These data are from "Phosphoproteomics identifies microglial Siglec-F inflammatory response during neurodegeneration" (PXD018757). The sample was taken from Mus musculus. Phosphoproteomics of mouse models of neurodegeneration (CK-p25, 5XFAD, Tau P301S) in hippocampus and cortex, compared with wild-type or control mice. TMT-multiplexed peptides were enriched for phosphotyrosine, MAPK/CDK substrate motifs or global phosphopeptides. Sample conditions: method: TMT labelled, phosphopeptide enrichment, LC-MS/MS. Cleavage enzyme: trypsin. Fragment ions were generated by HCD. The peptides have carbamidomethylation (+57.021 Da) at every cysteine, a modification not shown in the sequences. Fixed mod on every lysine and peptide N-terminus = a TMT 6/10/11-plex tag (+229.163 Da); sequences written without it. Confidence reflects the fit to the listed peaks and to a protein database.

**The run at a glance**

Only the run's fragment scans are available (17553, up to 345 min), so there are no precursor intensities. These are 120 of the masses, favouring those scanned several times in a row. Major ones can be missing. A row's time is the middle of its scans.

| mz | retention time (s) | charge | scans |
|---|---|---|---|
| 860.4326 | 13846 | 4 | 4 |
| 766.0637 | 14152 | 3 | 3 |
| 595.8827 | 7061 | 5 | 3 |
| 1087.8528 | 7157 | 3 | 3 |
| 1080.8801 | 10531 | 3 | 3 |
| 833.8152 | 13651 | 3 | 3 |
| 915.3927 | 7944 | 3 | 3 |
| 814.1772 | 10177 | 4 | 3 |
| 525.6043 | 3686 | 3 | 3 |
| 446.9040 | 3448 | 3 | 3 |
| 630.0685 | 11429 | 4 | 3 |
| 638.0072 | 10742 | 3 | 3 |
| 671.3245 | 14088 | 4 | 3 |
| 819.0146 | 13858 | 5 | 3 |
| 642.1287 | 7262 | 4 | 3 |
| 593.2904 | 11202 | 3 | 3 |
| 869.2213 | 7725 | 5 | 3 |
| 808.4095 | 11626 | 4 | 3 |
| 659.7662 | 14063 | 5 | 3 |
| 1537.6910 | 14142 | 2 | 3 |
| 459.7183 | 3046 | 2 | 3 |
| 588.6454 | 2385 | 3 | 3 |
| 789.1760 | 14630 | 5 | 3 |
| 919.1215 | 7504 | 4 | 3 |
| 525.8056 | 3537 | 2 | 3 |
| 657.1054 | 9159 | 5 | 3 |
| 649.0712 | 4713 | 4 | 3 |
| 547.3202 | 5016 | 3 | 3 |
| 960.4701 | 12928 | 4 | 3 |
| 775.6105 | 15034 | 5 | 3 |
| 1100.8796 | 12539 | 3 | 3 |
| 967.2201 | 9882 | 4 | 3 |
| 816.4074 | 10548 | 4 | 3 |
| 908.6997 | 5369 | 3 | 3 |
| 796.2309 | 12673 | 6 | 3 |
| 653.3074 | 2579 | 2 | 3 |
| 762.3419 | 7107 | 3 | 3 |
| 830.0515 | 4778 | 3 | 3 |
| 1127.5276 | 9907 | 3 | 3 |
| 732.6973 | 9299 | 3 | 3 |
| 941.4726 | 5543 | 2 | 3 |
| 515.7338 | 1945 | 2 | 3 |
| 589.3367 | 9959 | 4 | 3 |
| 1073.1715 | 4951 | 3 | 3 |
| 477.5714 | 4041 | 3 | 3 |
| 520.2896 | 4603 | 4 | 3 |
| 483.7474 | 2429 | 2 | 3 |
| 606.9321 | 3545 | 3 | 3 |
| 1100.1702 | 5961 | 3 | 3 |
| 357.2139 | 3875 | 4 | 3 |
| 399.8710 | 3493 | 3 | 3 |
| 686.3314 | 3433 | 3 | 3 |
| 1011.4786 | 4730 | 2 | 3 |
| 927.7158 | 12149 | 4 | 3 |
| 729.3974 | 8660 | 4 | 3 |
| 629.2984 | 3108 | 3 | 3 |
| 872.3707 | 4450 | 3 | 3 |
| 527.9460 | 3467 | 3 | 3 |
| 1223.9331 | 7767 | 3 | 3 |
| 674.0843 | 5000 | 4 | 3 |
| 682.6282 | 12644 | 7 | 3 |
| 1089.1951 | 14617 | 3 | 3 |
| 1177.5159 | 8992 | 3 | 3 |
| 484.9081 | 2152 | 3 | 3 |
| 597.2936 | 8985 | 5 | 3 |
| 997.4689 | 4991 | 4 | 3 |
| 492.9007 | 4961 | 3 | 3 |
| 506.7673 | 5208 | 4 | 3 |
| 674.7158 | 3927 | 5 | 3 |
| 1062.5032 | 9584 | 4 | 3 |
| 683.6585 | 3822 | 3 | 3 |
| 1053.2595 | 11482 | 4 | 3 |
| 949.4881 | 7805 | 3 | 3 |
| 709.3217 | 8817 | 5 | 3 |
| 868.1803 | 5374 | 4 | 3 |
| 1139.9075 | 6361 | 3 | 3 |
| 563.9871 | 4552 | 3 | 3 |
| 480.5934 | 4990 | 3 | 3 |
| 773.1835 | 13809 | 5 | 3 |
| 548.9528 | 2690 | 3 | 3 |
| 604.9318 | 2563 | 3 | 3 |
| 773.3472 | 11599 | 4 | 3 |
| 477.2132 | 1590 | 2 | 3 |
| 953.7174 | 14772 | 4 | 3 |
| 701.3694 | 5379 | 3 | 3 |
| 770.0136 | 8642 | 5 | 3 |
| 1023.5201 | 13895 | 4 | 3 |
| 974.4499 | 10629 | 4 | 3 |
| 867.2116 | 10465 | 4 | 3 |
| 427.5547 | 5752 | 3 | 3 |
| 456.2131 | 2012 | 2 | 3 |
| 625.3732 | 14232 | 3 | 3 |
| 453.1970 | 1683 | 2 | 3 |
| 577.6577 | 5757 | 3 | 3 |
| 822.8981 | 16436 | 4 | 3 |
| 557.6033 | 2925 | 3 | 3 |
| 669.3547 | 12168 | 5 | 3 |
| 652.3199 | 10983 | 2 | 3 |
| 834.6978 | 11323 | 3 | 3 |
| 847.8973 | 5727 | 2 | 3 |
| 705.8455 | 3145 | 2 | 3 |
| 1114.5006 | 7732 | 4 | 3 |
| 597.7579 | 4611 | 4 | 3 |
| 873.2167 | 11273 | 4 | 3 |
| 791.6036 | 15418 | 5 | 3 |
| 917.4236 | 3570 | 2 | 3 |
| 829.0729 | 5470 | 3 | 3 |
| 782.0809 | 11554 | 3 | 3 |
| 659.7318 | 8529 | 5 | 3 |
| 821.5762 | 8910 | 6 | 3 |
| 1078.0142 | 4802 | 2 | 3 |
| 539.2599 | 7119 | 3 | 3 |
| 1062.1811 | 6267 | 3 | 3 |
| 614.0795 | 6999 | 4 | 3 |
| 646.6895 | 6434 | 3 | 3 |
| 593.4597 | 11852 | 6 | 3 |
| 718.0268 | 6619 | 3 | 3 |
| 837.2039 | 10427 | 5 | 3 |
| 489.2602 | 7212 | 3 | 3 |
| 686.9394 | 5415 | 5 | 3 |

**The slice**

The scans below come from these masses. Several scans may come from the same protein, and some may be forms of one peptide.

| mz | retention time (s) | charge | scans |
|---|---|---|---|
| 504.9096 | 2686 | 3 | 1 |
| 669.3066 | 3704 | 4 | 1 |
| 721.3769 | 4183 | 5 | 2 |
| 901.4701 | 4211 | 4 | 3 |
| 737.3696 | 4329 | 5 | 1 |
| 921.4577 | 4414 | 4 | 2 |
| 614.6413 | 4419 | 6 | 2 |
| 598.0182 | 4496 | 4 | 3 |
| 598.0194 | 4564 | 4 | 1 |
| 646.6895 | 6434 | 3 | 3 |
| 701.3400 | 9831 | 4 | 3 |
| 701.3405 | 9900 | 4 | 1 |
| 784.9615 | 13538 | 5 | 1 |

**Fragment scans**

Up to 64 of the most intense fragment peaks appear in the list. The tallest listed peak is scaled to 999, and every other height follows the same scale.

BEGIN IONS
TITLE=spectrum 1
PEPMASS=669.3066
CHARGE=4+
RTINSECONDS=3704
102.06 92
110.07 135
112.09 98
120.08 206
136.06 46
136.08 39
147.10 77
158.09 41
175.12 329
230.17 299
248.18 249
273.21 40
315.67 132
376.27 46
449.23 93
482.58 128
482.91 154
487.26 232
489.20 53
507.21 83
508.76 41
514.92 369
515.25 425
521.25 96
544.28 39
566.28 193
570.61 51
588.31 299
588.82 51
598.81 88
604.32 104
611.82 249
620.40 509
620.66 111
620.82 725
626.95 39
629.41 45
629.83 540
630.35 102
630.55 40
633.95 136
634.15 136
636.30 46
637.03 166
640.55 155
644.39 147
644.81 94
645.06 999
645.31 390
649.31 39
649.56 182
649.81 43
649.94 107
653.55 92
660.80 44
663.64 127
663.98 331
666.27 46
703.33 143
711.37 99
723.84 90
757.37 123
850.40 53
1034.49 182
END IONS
Suggested sequence: ERDSGLEDGRES(+79.97)PSFDTPSQR (confidence 85%)
From: Sodium-driven chloride bicarbonate exchanger (Slc4a10, Q5DTL9)
Fragment annotation: 102.06 is E immonium; 112.09 is R-17 immonium; 120.08 is F immonium; 158.09 is y1-17; 175.12 is y1; 230.17 is intact tag; 315.67 is b3^2; 487.26 is y4; 508.76 is b7^2; 566.28 is b8^2; 588.31 is y5; 644.81 is precursor-98^4; 703.33 is y6; 757.37 is b5-17; 850.40 is y7; 1034.49 is y9

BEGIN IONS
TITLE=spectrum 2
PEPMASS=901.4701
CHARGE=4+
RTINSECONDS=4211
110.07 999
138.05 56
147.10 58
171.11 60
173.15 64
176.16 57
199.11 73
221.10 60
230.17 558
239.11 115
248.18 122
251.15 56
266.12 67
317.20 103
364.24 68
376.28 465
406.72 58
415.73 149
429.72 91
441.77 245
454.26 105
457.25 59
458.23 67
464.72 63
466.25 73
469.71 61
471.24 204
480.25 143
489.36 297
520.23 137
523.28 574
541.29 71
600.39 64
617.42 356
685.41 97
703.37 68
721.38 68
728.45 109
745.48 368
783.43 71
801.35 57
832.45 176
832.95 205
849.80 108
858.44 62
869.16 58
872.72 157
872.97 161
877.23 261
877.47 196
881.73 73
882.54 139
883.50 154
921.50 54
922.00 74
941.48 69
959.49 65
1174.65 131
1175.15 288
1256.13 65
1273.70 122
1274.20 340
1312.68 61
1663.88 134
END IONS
Suggested sequence: SHS(+79.97)PTHTPTPETKPPTEDELHQQIK (confidence 70%); or SHSPT(+79.97)HTPTPETKPPTEDELHQQIK (confidence 25%)
The site of the modification is ambiguous.
From: Regulator of G-protein signaling 7 (Rgs7, O54829)
Fragment annotation (best match): 110.07 is H immonium; 171.11 is PT-28 internal; 199.11 is PT internal; 221.10 is TH-18 internal; 230.17 is intact tag; 239.11 is TH internal; 251.15 is LH internal; 266.12 is HQ internal; 317.20 is b1; 376.28 is y1; 429.72 is b6-98^2; 441.77 is y5^2; 454.26 is b2; 469.71 is b6-18^2; 480.25 is b7-98^2; 489.36 is y2; 520.23 is b7-18^2; 523.28 is b3-98; 600.39 is y3-17; 617.42 is y3; 685.41 is PETK internal; 721.38 is b5-98; 728.45 is y4-17; 745.48 is y4; 783.43 is y16^3; 801.35 is b5-18; 832.45 is y12^2; 832.95 is y12^2 isotope; 858.44 is b6-98; 882.54 is y5; 883.50 is PTPETK internal; 921.50 is b13-98^2; 922.00 is b13-98^2 isotope; 959.49 is b7-98; 1174.65 is y16^2; 1175.15 is y16^2 isotope; 1273.70 is y18^2; 1274.20 is y18^2 isotope; 1663.88 is y12

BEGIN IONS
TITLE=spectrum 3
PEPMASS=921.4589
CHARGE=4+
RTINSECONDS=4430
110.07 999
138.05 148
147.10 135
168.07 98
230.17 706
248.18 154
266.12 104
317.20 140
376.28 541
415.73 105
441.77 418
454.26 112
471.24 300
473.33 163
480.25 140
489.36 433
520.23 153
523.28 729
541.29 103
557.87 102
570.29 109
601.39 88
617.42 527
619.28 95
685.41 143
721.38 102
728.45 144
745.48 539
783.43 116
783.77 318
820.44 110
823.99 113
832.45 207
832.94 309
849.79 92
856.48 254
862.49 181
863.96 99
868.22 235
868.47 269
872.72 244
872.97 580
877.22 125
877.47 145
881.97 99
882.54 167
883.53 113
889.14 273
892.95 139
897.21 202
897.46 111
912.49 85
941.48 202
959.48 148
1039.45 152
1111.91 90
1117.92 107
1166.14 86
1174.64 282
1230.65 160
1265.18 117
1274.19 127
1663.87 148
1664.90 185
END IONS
Suggested sequence: SHSPT(+79.97)HTPT(+79.97)PETKPPTEDELHQQIK (confidence 25%); or SHSPT(+79.97)HT(+79.97)PTPETKPPTEDELHQQIK (confidence 20%); or SHS(+79.97)PTHTPT(+79.97)PETKPPTEDELHQQIK (confidence 20%); or SHSPTHT(+79.97)PT(+79.97)PETKPPTEDELHQQIK (confidence 15%)
The site of the modification is ambiguous.
From: Regulator of G-protein signaling 7 (Rgs7, O54829)
Fragment annotation (best match): 110.07 is H immonium; 230.17 is intact tag; 266.12 is HQ internal; 317.20 is b1; 376.28 is y1; 441.77 is y5^2; 454.26 is b2; 480.25 is b7-98^2; 489.36 is y2; 520.23 is b7-18^2; 523.28 is b3-18; 541.29 is b3; 617.42 is y3; 619.28 is b9-98^2; 685.41 is PETK internal; 721.38 is b5-98; 728.45 is y4-17; 745.48 is y4; 783.43 is y16^3; 783.77 is y16^3 isotope; 832.45 is y12^2; 832.94 is y12^2 isotope; 882.54 is y5; 959.48 is b7-98; 1039.45 is b7-18; 1166.14 is y16-17^2; 1174.64 is y16^2

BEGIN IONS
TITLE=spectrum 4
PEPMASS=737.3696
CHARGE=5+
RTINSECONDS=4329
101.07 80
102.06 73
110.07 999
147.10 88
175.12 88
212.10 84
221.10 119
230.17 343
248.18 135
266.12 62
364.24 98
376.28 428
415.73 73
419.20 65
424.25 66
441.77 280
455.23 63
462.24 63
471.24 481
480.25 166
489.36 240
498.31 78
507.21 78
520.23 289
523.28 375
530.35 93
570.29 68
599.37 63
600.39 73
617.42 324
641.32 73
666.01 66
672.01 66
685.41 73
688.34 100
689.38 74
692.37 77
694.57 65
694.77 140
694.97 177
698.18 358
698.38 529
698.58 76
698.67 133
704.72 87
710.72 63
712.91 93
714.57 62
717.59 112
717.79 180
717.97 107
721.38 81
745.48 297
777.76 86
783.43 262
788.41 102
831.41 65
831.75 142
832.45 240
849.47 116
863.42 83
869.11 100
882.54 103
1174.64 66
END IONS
Suggested sequence: SHS(+79.97)PTHT(+79.97)PTPETKPPTEDELHQQIK (confidence 45%); or SHS(+79.97)PTHTPT(+79.97)PETKPPTEDELHQQIK (confidence 25%); or S(+79.97)HSPTHT(+79.97)PTPETKPPTEDELHQQIK (confidence 5%)
The site of the modification is ambiguous.
From: Regulator of G-protein signaling 7 (Rgs7, O54829), if the peptide is right
Fragment annotation (best match): 101.07 is Q immonium; 102.06 is E immonium; 110.07 is H immonium; 230.17 is intact tag; 266.12 is HQ internal; 376.28 is y1; 441.77 is y5^2; 489.36 is y2; 498.31 is y6^2; 520.23 is b7-98^2; 523.28 is b3-98; 600.39 is y3-17; 617.42 is y3; 685.41 is PETK internal; 721.38 is b5-98; 745.48 is y4; 783.43 is y16^3; 832.45 is y12^2; 849.47 is y18^3; 882.54 is y5; 1174.64 is y16^2

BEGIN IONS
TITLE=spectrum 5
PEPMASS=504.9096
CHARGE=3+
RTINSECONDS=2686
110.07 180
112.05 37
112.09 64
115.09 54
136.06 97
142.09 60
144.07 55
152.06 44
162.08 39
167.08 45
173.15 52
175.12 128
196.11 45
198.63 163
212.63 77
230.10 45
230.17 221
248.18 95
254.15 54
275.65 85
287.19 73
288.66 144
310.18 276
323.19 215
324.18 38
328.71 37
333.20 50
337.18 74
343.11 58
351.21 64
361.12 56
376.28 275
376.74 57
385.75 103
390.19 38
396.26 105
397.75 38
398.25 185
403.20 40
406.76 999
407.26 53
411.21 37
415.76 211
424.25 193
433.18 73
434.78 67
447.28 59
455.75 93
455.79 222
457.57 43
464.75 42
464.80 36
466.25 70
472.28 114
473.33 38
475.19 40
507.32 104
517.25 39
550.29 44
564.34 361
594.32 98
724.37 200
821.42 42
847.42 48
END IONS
Suggested sequence: GHT(+79.97)SPCGMK (confidence 70%); or GHTS(+79.97)PCGMK (confidence 25%)
The site of the modification is ambiguous.
From: Sodium-driven chloride bicarbonate exchanger (Slc4a10, Q5DTL9)
Fragment annotation (best match): 110.07 is H immonium; 212.63 is b2^2; 230.17 is intact tag; 254.15 is b3-98^2; 287.19 is b1; 376.28 is y1; 396.26 is a2; 411.21 is y5^2; 424.25 is b2; 475.19 is b6^2; 507.32 is y2; 564.34 is y3; 594.32 is b4-98; 724.37 is y4; 821.42 is y5

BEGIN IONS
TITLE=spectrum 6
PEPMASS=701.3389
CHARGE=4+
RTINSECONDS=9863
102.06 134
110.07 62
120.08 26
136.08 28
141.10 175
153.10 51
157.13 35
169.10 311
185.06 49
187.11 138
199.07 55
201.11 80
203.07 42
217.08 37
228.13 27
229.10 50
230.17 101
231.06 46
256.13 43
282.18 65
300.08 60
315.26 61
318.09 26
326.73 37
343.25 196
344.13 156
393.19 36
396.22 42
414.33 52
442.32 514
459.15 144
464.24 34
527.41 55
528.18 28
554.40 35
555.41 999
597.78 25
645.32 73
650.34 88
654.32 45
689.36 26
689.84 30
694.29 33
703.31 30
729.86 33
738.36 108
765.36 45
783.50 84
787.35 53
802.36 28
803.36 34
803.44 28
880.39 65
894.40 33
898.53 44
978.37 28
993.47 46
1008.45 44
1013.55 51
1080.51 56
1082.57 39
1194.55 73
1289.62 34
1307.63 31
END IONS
Suggested sequence: LVLPMDDSEPALNSLDDTRHS(+79.97)PA (confidence 95%)
From: Sodium/hydrogen exchanger 6 (Slc9a6, A1L3P4)
Fragment annotation: 102.06 is E immonium; 110.07 is H immonium; 169.10 is y2-18; 185.06 is DS-18 internal; 187.11 is y2; 199.07 is SE-18 internal; 201.11 is PM-28 internal; 203.07 is DS internal; 217.08 is SE internal; 228.13 is LN internal; 229.10 is PM internal; 230.17 is intact tag; 231.06 is DD internal; 256.13 is y3-98; 282.18 is PAL internal; 300.08 is DDS-18 internal; 315.26 is a1; 318.09 is DDS internal; 343.25 is b1; 344.13 is PMD internal; 393.19 is y4-98; 396.22 is PALN internal; 414.33 is a2; 442.32 is b2; 459.15 is PMDD internal; 527.41 is a3; 555.41 is b3; 597.78 is y11-98^2; 650.34 is y6-98; 654.32 is y12-98^2; 689.84 is y13-98^2; 703.31 is y12^2; 738.36 is y14-98^2; 765.36 is y7-98; 783.50 is b5; 787.35 is y14^2; 880.39 is y8-98; 898.53 is b6; 978.37 is y8; 993.47 is y9-98; 1013.55 is b7; 1080.51 is y10-98; 1082.57 is b8-18; 1194.55 is y11-98; 1307.63 is y12-98

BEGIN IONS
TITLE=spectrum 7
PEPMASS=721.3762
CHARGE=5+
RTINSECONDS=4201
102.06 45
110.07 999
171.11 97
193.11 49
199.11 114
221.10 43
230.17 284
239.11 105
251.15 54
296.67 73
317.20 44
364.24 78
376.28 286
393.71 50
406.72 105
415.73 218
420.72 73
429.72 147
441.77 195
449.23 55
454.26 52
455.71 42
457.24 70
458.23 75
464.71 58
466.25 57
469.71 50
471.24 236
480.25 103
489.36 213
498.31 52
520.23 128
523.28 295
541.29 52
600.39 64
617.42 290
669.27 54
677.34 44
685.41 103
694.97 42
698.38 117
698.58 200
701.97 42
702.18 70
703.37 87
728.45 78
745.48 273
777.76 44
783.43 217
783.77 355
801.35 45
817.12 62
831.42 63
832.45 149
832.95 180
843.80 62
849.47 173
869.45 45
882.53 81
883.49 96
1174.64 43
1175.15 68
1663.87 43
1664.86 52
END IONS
Suggested sequence: SHS(+79.97)PTHTPTPETKPPTEDELHQQIK (confidence 70%); or SHSPT(+79.97)HTPTPETKPPTEDELHQQIK (confidence 25%)
The site of the modification is ambiguous.
From: Regulator of G-protein signaling 7 (Rgs7, O54829)
Fragment annotation (best match): 102.06 is E immonium; 110.07 is H immonium; 171.11 is PT-28 internal; 199.11 is PT internal; 221.10 is TH-18 internal; 230.17 is intact tag; 239.11 is TH internal; 251.15 is LH internal; 317.20 is b1; 376.28 is y1; 429.72 is b6-98^2; 441.77 is y5^2; 454.26 is b2; 469.71 is b6-18^2; 480.25 is b7-98^2; 489.36 is y2; 498.31 is y6^2; 520.23 is b7-18^2; 523.28 is b3-98; 600.39 is y3-17; 617.42 is y3; 669.27 is PPTEDE internal; 685.41 is PETK internal; 728.45 is y4-17; 745.48 is y4; 783.43 is y16^3; 783.77 is y16^3 isotope; 801.35 is b5-18; 817.12 is y17^3; 832.45 is y12^2; 832.95 is y12^2 isotope; 849.47 is y18^3; 882.53 is y5; 1174.64 is y16^2; 1175.15 is y16^2 isotope

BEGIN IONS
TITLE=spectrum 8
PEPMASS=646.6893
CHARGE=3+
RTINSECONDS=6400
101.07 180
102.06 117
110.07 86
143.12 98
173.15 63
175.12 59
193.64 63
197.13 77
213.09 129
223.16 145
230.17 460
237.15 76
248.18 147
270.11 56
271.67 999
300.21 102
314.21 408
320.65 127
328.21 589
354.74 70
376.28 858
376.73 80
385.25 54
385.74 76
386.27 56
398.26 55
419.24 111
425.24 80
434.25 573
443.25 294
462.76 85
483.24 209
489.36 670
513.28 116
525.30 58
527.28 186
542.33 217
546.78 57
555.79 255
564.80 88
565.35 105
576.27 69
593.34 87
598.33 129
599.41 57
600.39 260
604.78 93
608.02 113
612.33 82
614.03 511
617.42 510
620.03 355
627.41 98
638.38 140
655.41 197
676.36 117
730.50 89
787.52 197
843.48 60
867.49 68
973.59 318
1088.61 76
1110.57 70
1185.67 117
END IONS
Suggested sequence: RSS(+79.97)LPNGEGLQLK with an M+1 precursor (confidence 90%)
From: Protein phosphatase 1H (Ppm1h, Q3UYC0)
Fragment annotation: 101.07 is Q immonium; 102.06 is E immonium; 193.64 is b1^2; 230.17 is intact tag; 237.15 is b2^2; 271.67 is b3-98^2; 320.65 is b3^2; 328.21 is b4-98^2; 376.28 is y1; 376.73 is b5-98^2; 386.27 is b1; 489.36 is y2; 542.33 is b3-98; 599.41 is y3-18; 600.39 is y3-17; 617.42 is y3; 655.41 is b4-98; 730.50 is y4; 787.52 is y5; 973.59 is y7

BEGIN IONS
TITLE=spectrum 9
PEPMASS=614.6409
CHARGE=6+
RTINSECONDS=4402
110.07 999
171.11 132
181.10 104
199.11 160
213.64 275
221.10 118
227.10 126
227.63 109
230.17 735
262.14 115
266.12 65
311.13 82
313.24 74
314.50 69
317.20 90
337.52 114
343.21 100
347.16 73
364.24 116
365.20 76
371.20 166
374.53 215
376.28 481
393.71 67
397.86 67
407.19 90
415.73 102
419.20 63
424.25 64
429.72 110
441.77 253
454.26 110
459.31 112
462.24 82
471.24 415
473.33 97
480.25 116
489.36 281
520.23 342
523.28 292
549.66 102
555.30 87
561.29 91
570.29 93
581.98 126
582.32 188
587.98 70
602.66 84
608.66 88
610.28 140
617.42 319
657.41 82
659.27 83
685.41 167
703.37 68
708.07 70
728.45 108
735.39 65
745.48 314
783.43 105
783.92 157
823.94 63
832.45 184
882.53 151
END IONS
Suggested sequence: SHS(+79.97)PTHT(+79.97)PTPETKPPTEDELHQQIK (confidence 65%); or SHS(+79.97)PTHTPT(+79.97)PETKPPTEDELHQQIK (confidence 25%)
The site of the modification is ambiguous.
From: Regulator of G-protein signaling 7 (Rgs7, O54829)
Fragment annotation (best match): 110.07 is H immonium; 171.11 is PT-28 internal; 181.10 is PT-18 internal; 199.11 is PT internal; 227.10 is PE internal; 227.63 is b2^2; 230.17 is intact tag; 262.14 is b3-98^2; 266.12 is HQ internal; 311.13 is b3^2; 317.20 is b1; 376.28 is y1; 429.72 is b6-98^2; 441.77 is y5^2; 454.26 is b2; 459.31 is TK internal; 489.36 is y2; 520.23 is b7-98^2; 523.28 is b3-98; 555.30 is y12^3; 617.42 is y3; 659.27 is b9-18^2; 685.41 is PETK internal; 708.07 is y14^3; 728.45 is y4-17; 735.39 is y10^2; 745.48 is y4; 783.43 is y16^3; 783.92 is y11^2; 823.94 is y12-17^2; 832.45 is y12^2; 882.53 is y5

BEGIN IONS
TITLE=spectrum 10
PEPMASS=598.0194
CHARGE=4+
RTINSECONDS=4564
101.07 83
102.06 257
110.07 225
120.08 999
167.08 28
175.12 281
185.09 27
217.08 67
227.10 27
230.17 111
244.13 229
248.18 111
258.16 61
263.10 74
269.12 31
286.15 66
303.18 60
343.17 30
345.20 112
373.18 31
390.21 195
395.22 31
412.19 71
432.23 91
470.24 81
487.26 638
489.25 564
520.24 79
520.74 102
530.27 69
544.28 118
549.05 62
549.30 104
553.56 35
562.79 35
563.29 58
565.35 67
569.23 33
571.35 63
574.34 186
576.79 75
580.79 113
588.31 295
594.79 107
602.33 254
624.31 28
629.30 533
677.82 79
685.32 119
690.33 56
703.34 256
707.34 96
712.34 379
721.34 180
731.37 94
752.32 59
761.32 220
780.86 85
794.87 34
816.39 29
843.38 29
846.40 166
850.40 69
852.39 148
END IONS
Against scan 1, this peptide measures about 285.15 Da lighter. Recurring here: scan 1's y1, y4, y5, y6 and y7.
Suggested sequence: DSGLEDGRES(+79.97)PSFDTPSQR (confidence 98%)
From: Sodium-driven chloride bicarbonate exchanger (Slc4a10, Q5DTL9)
Fragment annotation: 101.07 is Q immonium; 102.06 is E immonium; 120.08 is F immonium; 167.08 is PS-18 internal; 175.12 is y1; 185.09 is PS internal; 217.08 is DT internal; 230.17 is intact tag; 244.13 is y4^2; 263.10 is FD internal; 286.15 is y2-17; 303.18 is y2; 343.17 is y6-18^2; 345.20 is b1; 373.18 is y3-17; 390.21 is y3; 432.23 is b2; 470.24 is y4-17; 487.26 is y4; 489.25 is b3; 530.27 is b8^2; 553.56 is y14^3; 574.34 is a4; 588.31 is y5; 594.79 is b9^2; 602.33 is b4; 629.30 is b10-98^2; 677.82 is b11-98^2; 685.32 is y6-18; 703.34 is y6; 721.34 is b12-98^2; 731.37 is b5; 761.32 is b12-18^2; 794.87 is b13-98^2; 846.40 is b6; 850.40 is y7; 852.39 is b14-98^2

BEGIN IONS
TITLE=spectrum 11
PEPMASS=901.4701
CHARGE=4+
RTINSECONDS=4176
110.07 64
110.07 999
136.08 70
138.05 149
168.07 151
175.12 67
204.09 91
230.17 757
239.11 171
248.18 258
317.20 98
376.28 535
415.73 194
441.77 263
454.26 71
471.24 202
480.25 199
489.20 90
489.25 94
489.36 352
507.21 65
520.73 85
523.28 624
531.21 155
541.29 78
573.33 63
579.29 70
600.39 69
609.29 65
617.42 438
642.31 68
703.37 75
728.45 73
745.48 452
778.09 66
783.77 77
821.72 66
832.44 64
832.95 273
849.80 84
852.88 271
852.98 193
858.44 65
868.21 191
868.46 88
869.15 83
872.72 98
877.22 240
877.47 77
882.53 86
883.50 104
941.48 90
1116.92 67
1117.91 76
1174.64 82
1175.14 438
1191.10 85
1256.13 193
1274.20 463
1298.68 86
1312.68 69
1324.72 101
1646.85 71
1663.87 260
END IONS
Suggested sequence: SHSPTHT(+79.97)PTPETKPPTEDELHQQIK (confidence 35%); or SHSPT(+79.97)HTPTPETKPPTEDELHQQIK (confidence 25%); or SHS(+79.97)PTHTPTPETKPPTEDELHQQIK (confidence 20%); or SHSPTHTPT(+79.97)PETKPPTEDELHQQIK (confidence 10%)
The site of the modification is ambiguous.
From: Regulator of G-protein signaling 7 (Rgs7, O54829)
Fragment annotation (best match): 110.07 is H immonium; 230.17 is intact tag; 239.11 is TH internal; 317.20 is b1; 376.28 is y1; 441.77 is y5^2; 454.26 is b2; 480.25 is b7-98^2; 489.36 is y2; 523.28 is b3-18; 541.29 is b3; 579.29 is b9-98^2; 600.39 is y3-17; 617.42 is y3; 728.45 is y4-17; 745.48 is y4; 832.44 is y12^2; 858.44 is b6-18; 882.53 is y5; 883.50 is PTPETK internal; 1174.64 is y16^2; 1191.10 is b18-98^2; 1646.85 is y12-17; 1663.87 is y12

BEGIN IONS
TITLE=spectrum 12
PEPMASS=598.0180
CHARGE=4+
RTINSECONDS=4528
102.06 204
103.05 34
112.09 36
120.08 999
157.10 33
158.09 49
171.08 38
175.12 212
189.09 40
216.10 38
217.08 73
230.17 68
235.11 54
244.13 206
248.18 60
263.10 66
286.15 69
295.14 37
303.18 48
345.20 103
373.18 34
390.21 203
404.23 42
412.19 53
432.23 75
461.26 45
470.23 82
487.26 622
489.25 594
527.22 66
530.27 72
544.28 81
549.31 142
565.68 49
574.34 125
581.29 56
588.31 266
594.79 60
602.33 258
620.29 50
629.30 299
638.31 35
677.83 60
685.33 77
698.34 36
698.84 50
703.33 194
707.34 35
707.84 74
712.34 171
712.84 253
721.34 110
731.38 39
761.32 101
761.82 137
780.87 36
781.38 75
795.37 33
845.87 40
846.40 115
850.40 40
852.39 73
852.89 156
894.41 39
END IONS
Same precursor as scan 10. Shared peaks include that scan's y1, y2, y3, y4, y4^2, y5, y6 and y7.
Suggested sequence: DSGLEDGRES(+79.97)PSFDTPSQR (confidence 95%)
From: Sodium-driven chloride bicarbonate exchanger (Slc4a10, Q5DTL9)
Fragment annotation: 102.06 is E immonium; 112.09 is R-17 immonium; 120.08 is F immonium; 158.09 is y1-17; 175.12 is y1; 189.09 is DT-28 internal; 216.10 is SQ internal; 217.08 is DT internal; 230.17 is intact tag; 235.11 is SF internal; 244.13 is y4^2; 263.10 is FD internal; 286.15 is y2-17; 303.18 is y2; 345.20 is b1; 373.18 is y3-17; 390.21 is y3; 404.23 is a2; 432.23 is b2; 461.26 is a3; 470.23 is y4-17; 487.26 is y4; 489.25 is b3; 530.27 is b8^2; 574.34 is a4; 588.31 is y5; 594.79 is b9^2; 602.33 is b4; 629.30 is b10-98^2; 677.83 is b11-98^2; 685.33 is y6-18; 703.33 is y6; 721.34 is b12-98^2; 731.38 is b5; 761.32 is b12-18^2; 761.82 is b12-18^2 isotope; 846.40 is b6; 850.40 is y7; 852.39 is b14-98^2

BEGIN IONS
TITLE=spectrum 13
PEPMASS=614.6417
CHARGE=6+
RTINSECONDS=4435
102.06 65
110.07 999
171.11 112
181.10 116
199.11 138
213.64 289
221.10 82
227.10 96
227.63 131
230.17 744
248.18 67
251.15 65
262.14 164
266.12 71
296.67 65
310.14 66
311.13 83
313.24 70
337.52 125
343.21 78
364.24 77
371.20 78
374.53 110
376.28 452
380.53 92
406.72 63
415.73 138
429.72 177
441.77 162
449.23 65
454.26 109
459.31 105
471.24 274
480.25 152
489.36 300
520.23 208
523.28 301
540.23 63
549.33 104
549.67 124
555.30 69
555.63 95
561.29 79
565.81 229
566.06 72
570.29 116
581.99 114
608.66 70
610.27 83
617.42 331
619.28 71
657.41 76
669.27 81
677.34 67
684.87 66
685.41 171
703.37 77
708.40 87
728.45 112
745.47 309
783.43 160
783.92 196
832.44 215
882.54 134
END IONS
Suggested sequence: SHS(+79.97)PTHT(+79.97)PTPETKPPTEDELHQQIK (confidence 55%); or SHS(+79.97)PTHTPT(+79.97)PETKPPTEDELHQQIK (confidence 35%)
The site of the modification is ambiguous.
From: Regulator of G-protein signaling 7 (Rgs7, O54829)
Fragment annotation (best match): 102.06 is E immonium; 110.07 is H immonium; 171.11 is PT-28 internal; 181.10 is PT-18 internal; 199.11 is PT internal; 227.10 is PE internal; 227.63 is b2^2; 230.17 is intact tag; 251.15 is LH internal; 262.14 is b3-98^2; 266.12 is HQ internal; 311.13 is b3^2; 376.28 is y1; 429.72 is b6-98^2; 441.77 is y5^2; 454.26 is b2; 459.31 is TK internal; 489.36 is y2; 520.23 is b7-98^2; 523.28 is b3-98; 540.23 is PPTED internal; 555.30 is y12^3; 555.63 is y12^3 isotope; 617.42 is y3; 619.28 is b9-98^2; 669.27 is PPTEDE internal; 684.87 is y9^2; 685.41 is PETK internal; 728.45 is y4-17; 745.47 is y4; 783.43 is y16^3; 783.92 is y11^2; 832.44 is y12^2; 882.54 is y5

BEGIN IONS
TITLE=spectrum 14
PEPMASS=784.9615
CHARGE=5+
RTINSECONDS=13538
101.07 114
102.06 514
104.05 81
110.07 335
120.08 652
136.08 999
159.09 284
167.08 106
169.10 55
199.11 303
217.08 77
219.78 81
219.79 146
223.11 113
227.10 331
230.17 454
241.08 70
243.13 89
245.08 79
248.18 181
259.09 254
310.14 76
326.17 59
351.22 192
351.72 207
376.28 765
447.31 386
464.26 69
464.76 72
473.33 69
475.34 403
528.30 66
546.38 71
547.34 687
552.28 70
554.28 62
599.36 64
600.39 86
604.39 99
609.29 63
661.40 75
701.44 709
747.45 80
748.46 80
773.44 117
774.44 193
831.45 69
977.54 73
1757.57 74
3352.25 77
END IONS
Suggested sequence: no reliable match

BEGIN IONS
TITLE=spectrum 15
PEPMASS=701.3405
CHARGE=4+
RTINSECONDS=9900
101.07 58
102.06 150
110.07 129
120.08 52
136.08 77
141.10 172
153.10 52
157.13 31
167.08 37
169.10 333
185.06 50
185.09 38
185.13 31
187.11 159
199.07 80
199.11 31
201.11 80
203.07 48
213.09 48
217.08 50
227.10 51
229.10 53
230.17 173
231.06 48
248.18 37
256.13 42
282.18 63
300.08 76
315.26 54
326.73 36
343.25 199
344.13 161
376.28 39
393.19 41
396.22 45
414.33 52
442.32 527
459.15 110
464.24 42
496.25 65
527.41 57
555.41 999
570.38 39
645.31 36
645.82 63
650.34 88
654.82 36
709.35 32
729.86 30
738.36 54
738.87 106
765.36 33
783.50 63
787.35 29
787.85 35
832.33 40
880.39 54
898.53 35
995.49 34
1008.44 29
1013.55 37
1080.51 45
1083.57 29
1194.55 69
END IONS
The same precursor as scan 6. The peaks in common include scan 6's b1, b2, b3, b5, b6, b7, y2 and y14^2.
Suggested sequence: LVLPMDDSEPALNSLDDTRHS(+79.97)PA (confidence 95%)
From: Sodium/hydrogen exchanger 6 (Slc9a6, A1L3P4)
Fragment annotation: 102.06 is E immonium; 110.07 is H immonium; 157.13 is AL-28 internal; 169.10 is y2-18; 185.06 is DS-18 internal; 185.13 is AL internal; 187.11 is y2; 199.07 is SE-18 internal; 199.11 is EP-28 internal; 201.11 is PM-28 internal; 203.07 is DS internal; 217.08 is SE internal; 227.10 is EP internal; 229.10 is PM internal; 230.17 is intact tag; 231.06 is DD internal; 256.13 is y3-98; 282.18 is PAL internal; 315.26 is a1; 343.25 is b1; 344.13 is PMD internal; 393.19 is y4-98; 396.22 is PALN internal; 414.33 is a2; 442.32 is b2; 459.15 is PMDD internal; 527.41 is a3; 555.41 is b3; 650.34 is y6-98; 738.36 is y14-98^2; 765.36 is y7-98; 783.50 is b5; 787.35 is y14^2; 787.85 is y14^2 isotope; 880.39 is y8-98; 898.53 is b6; 1013.55 is b7; 1080.51 is y10-98; 1194.55 is y11-98

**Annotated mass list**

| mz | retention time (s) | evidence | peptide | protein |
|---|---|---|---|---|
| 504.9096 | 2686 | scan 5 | GHT(+79.97)SPCGMK (site uncertain) | Slc4a10 |
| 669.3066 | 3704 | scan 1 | ERDSGLEDGRES(+79.97)PSFDTPSQR | Slc4a10 |
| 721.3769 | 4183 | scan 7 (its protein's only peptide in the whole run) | SHS(+79.97)PTHTPTPETKPPTEDELHQQIK (site uncertain) | Rgs7 (rests on one peptide) |
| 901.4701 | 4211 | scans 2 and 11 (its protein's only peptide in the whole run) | SHS(+79.97)PTHTPTPETKPPTEDELHQQIK (site uncertain) | Rgs7 (rests on one peptide) |
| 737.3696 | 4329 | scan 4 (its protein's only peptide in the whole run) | SHS(+79.97)PTHT(+79.97)PTPETKPPTEDELHQQIK (only a guess) | Rgs7, if the peptide is right (rests on one peptide) |
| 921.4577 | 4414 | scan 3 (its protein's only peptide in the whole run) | SHSPT(+79.97)HTPT(+79.97)PETKPPTEDELHQQIK (site uncertain) | Rgs7 (rests on one peptide) |
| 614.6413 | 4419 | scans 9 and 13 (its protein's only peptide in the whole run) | SHS(+79.97)PTHT(+79.97)PTPETKPPTEDELHQQIK (site uncertain) | Rgs7 (rests on one peptide) |
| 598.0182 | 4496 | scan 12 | DSGLEDGRES(+79.97)PSFDTPSQR | Slc4a10 |
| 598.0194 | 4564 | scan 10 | DSGLEDGRES(+79.97)PSFDTPSQR | Slc4a10 |
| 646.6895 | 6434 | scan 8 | RSS(+79.97)LPNGEGLQLK with an M+1 precursor | Ppm1h |
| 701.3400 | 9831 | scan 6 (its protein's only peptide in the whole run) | LVLPMDDSEPALNSLDDTRHS(+79.97)PA | Slc9a6 (rests on one peptide) |
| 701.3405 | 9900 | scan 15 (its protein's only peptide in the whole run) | LVLPMDDSEPALNSLDDTRHS(+79.97)PA | Slc9a6 (rests on one peptide) |
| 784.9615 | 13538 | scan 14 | no label | - |

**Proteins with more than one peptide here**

- Scans 1, 5, 10 and 12: 3 peptides of Sodium-driven chloride bicarbonate exchanger (Slc4a10, Q5DTL9). These scans cover residues 78-98 and 294-302 of its 1118 residues.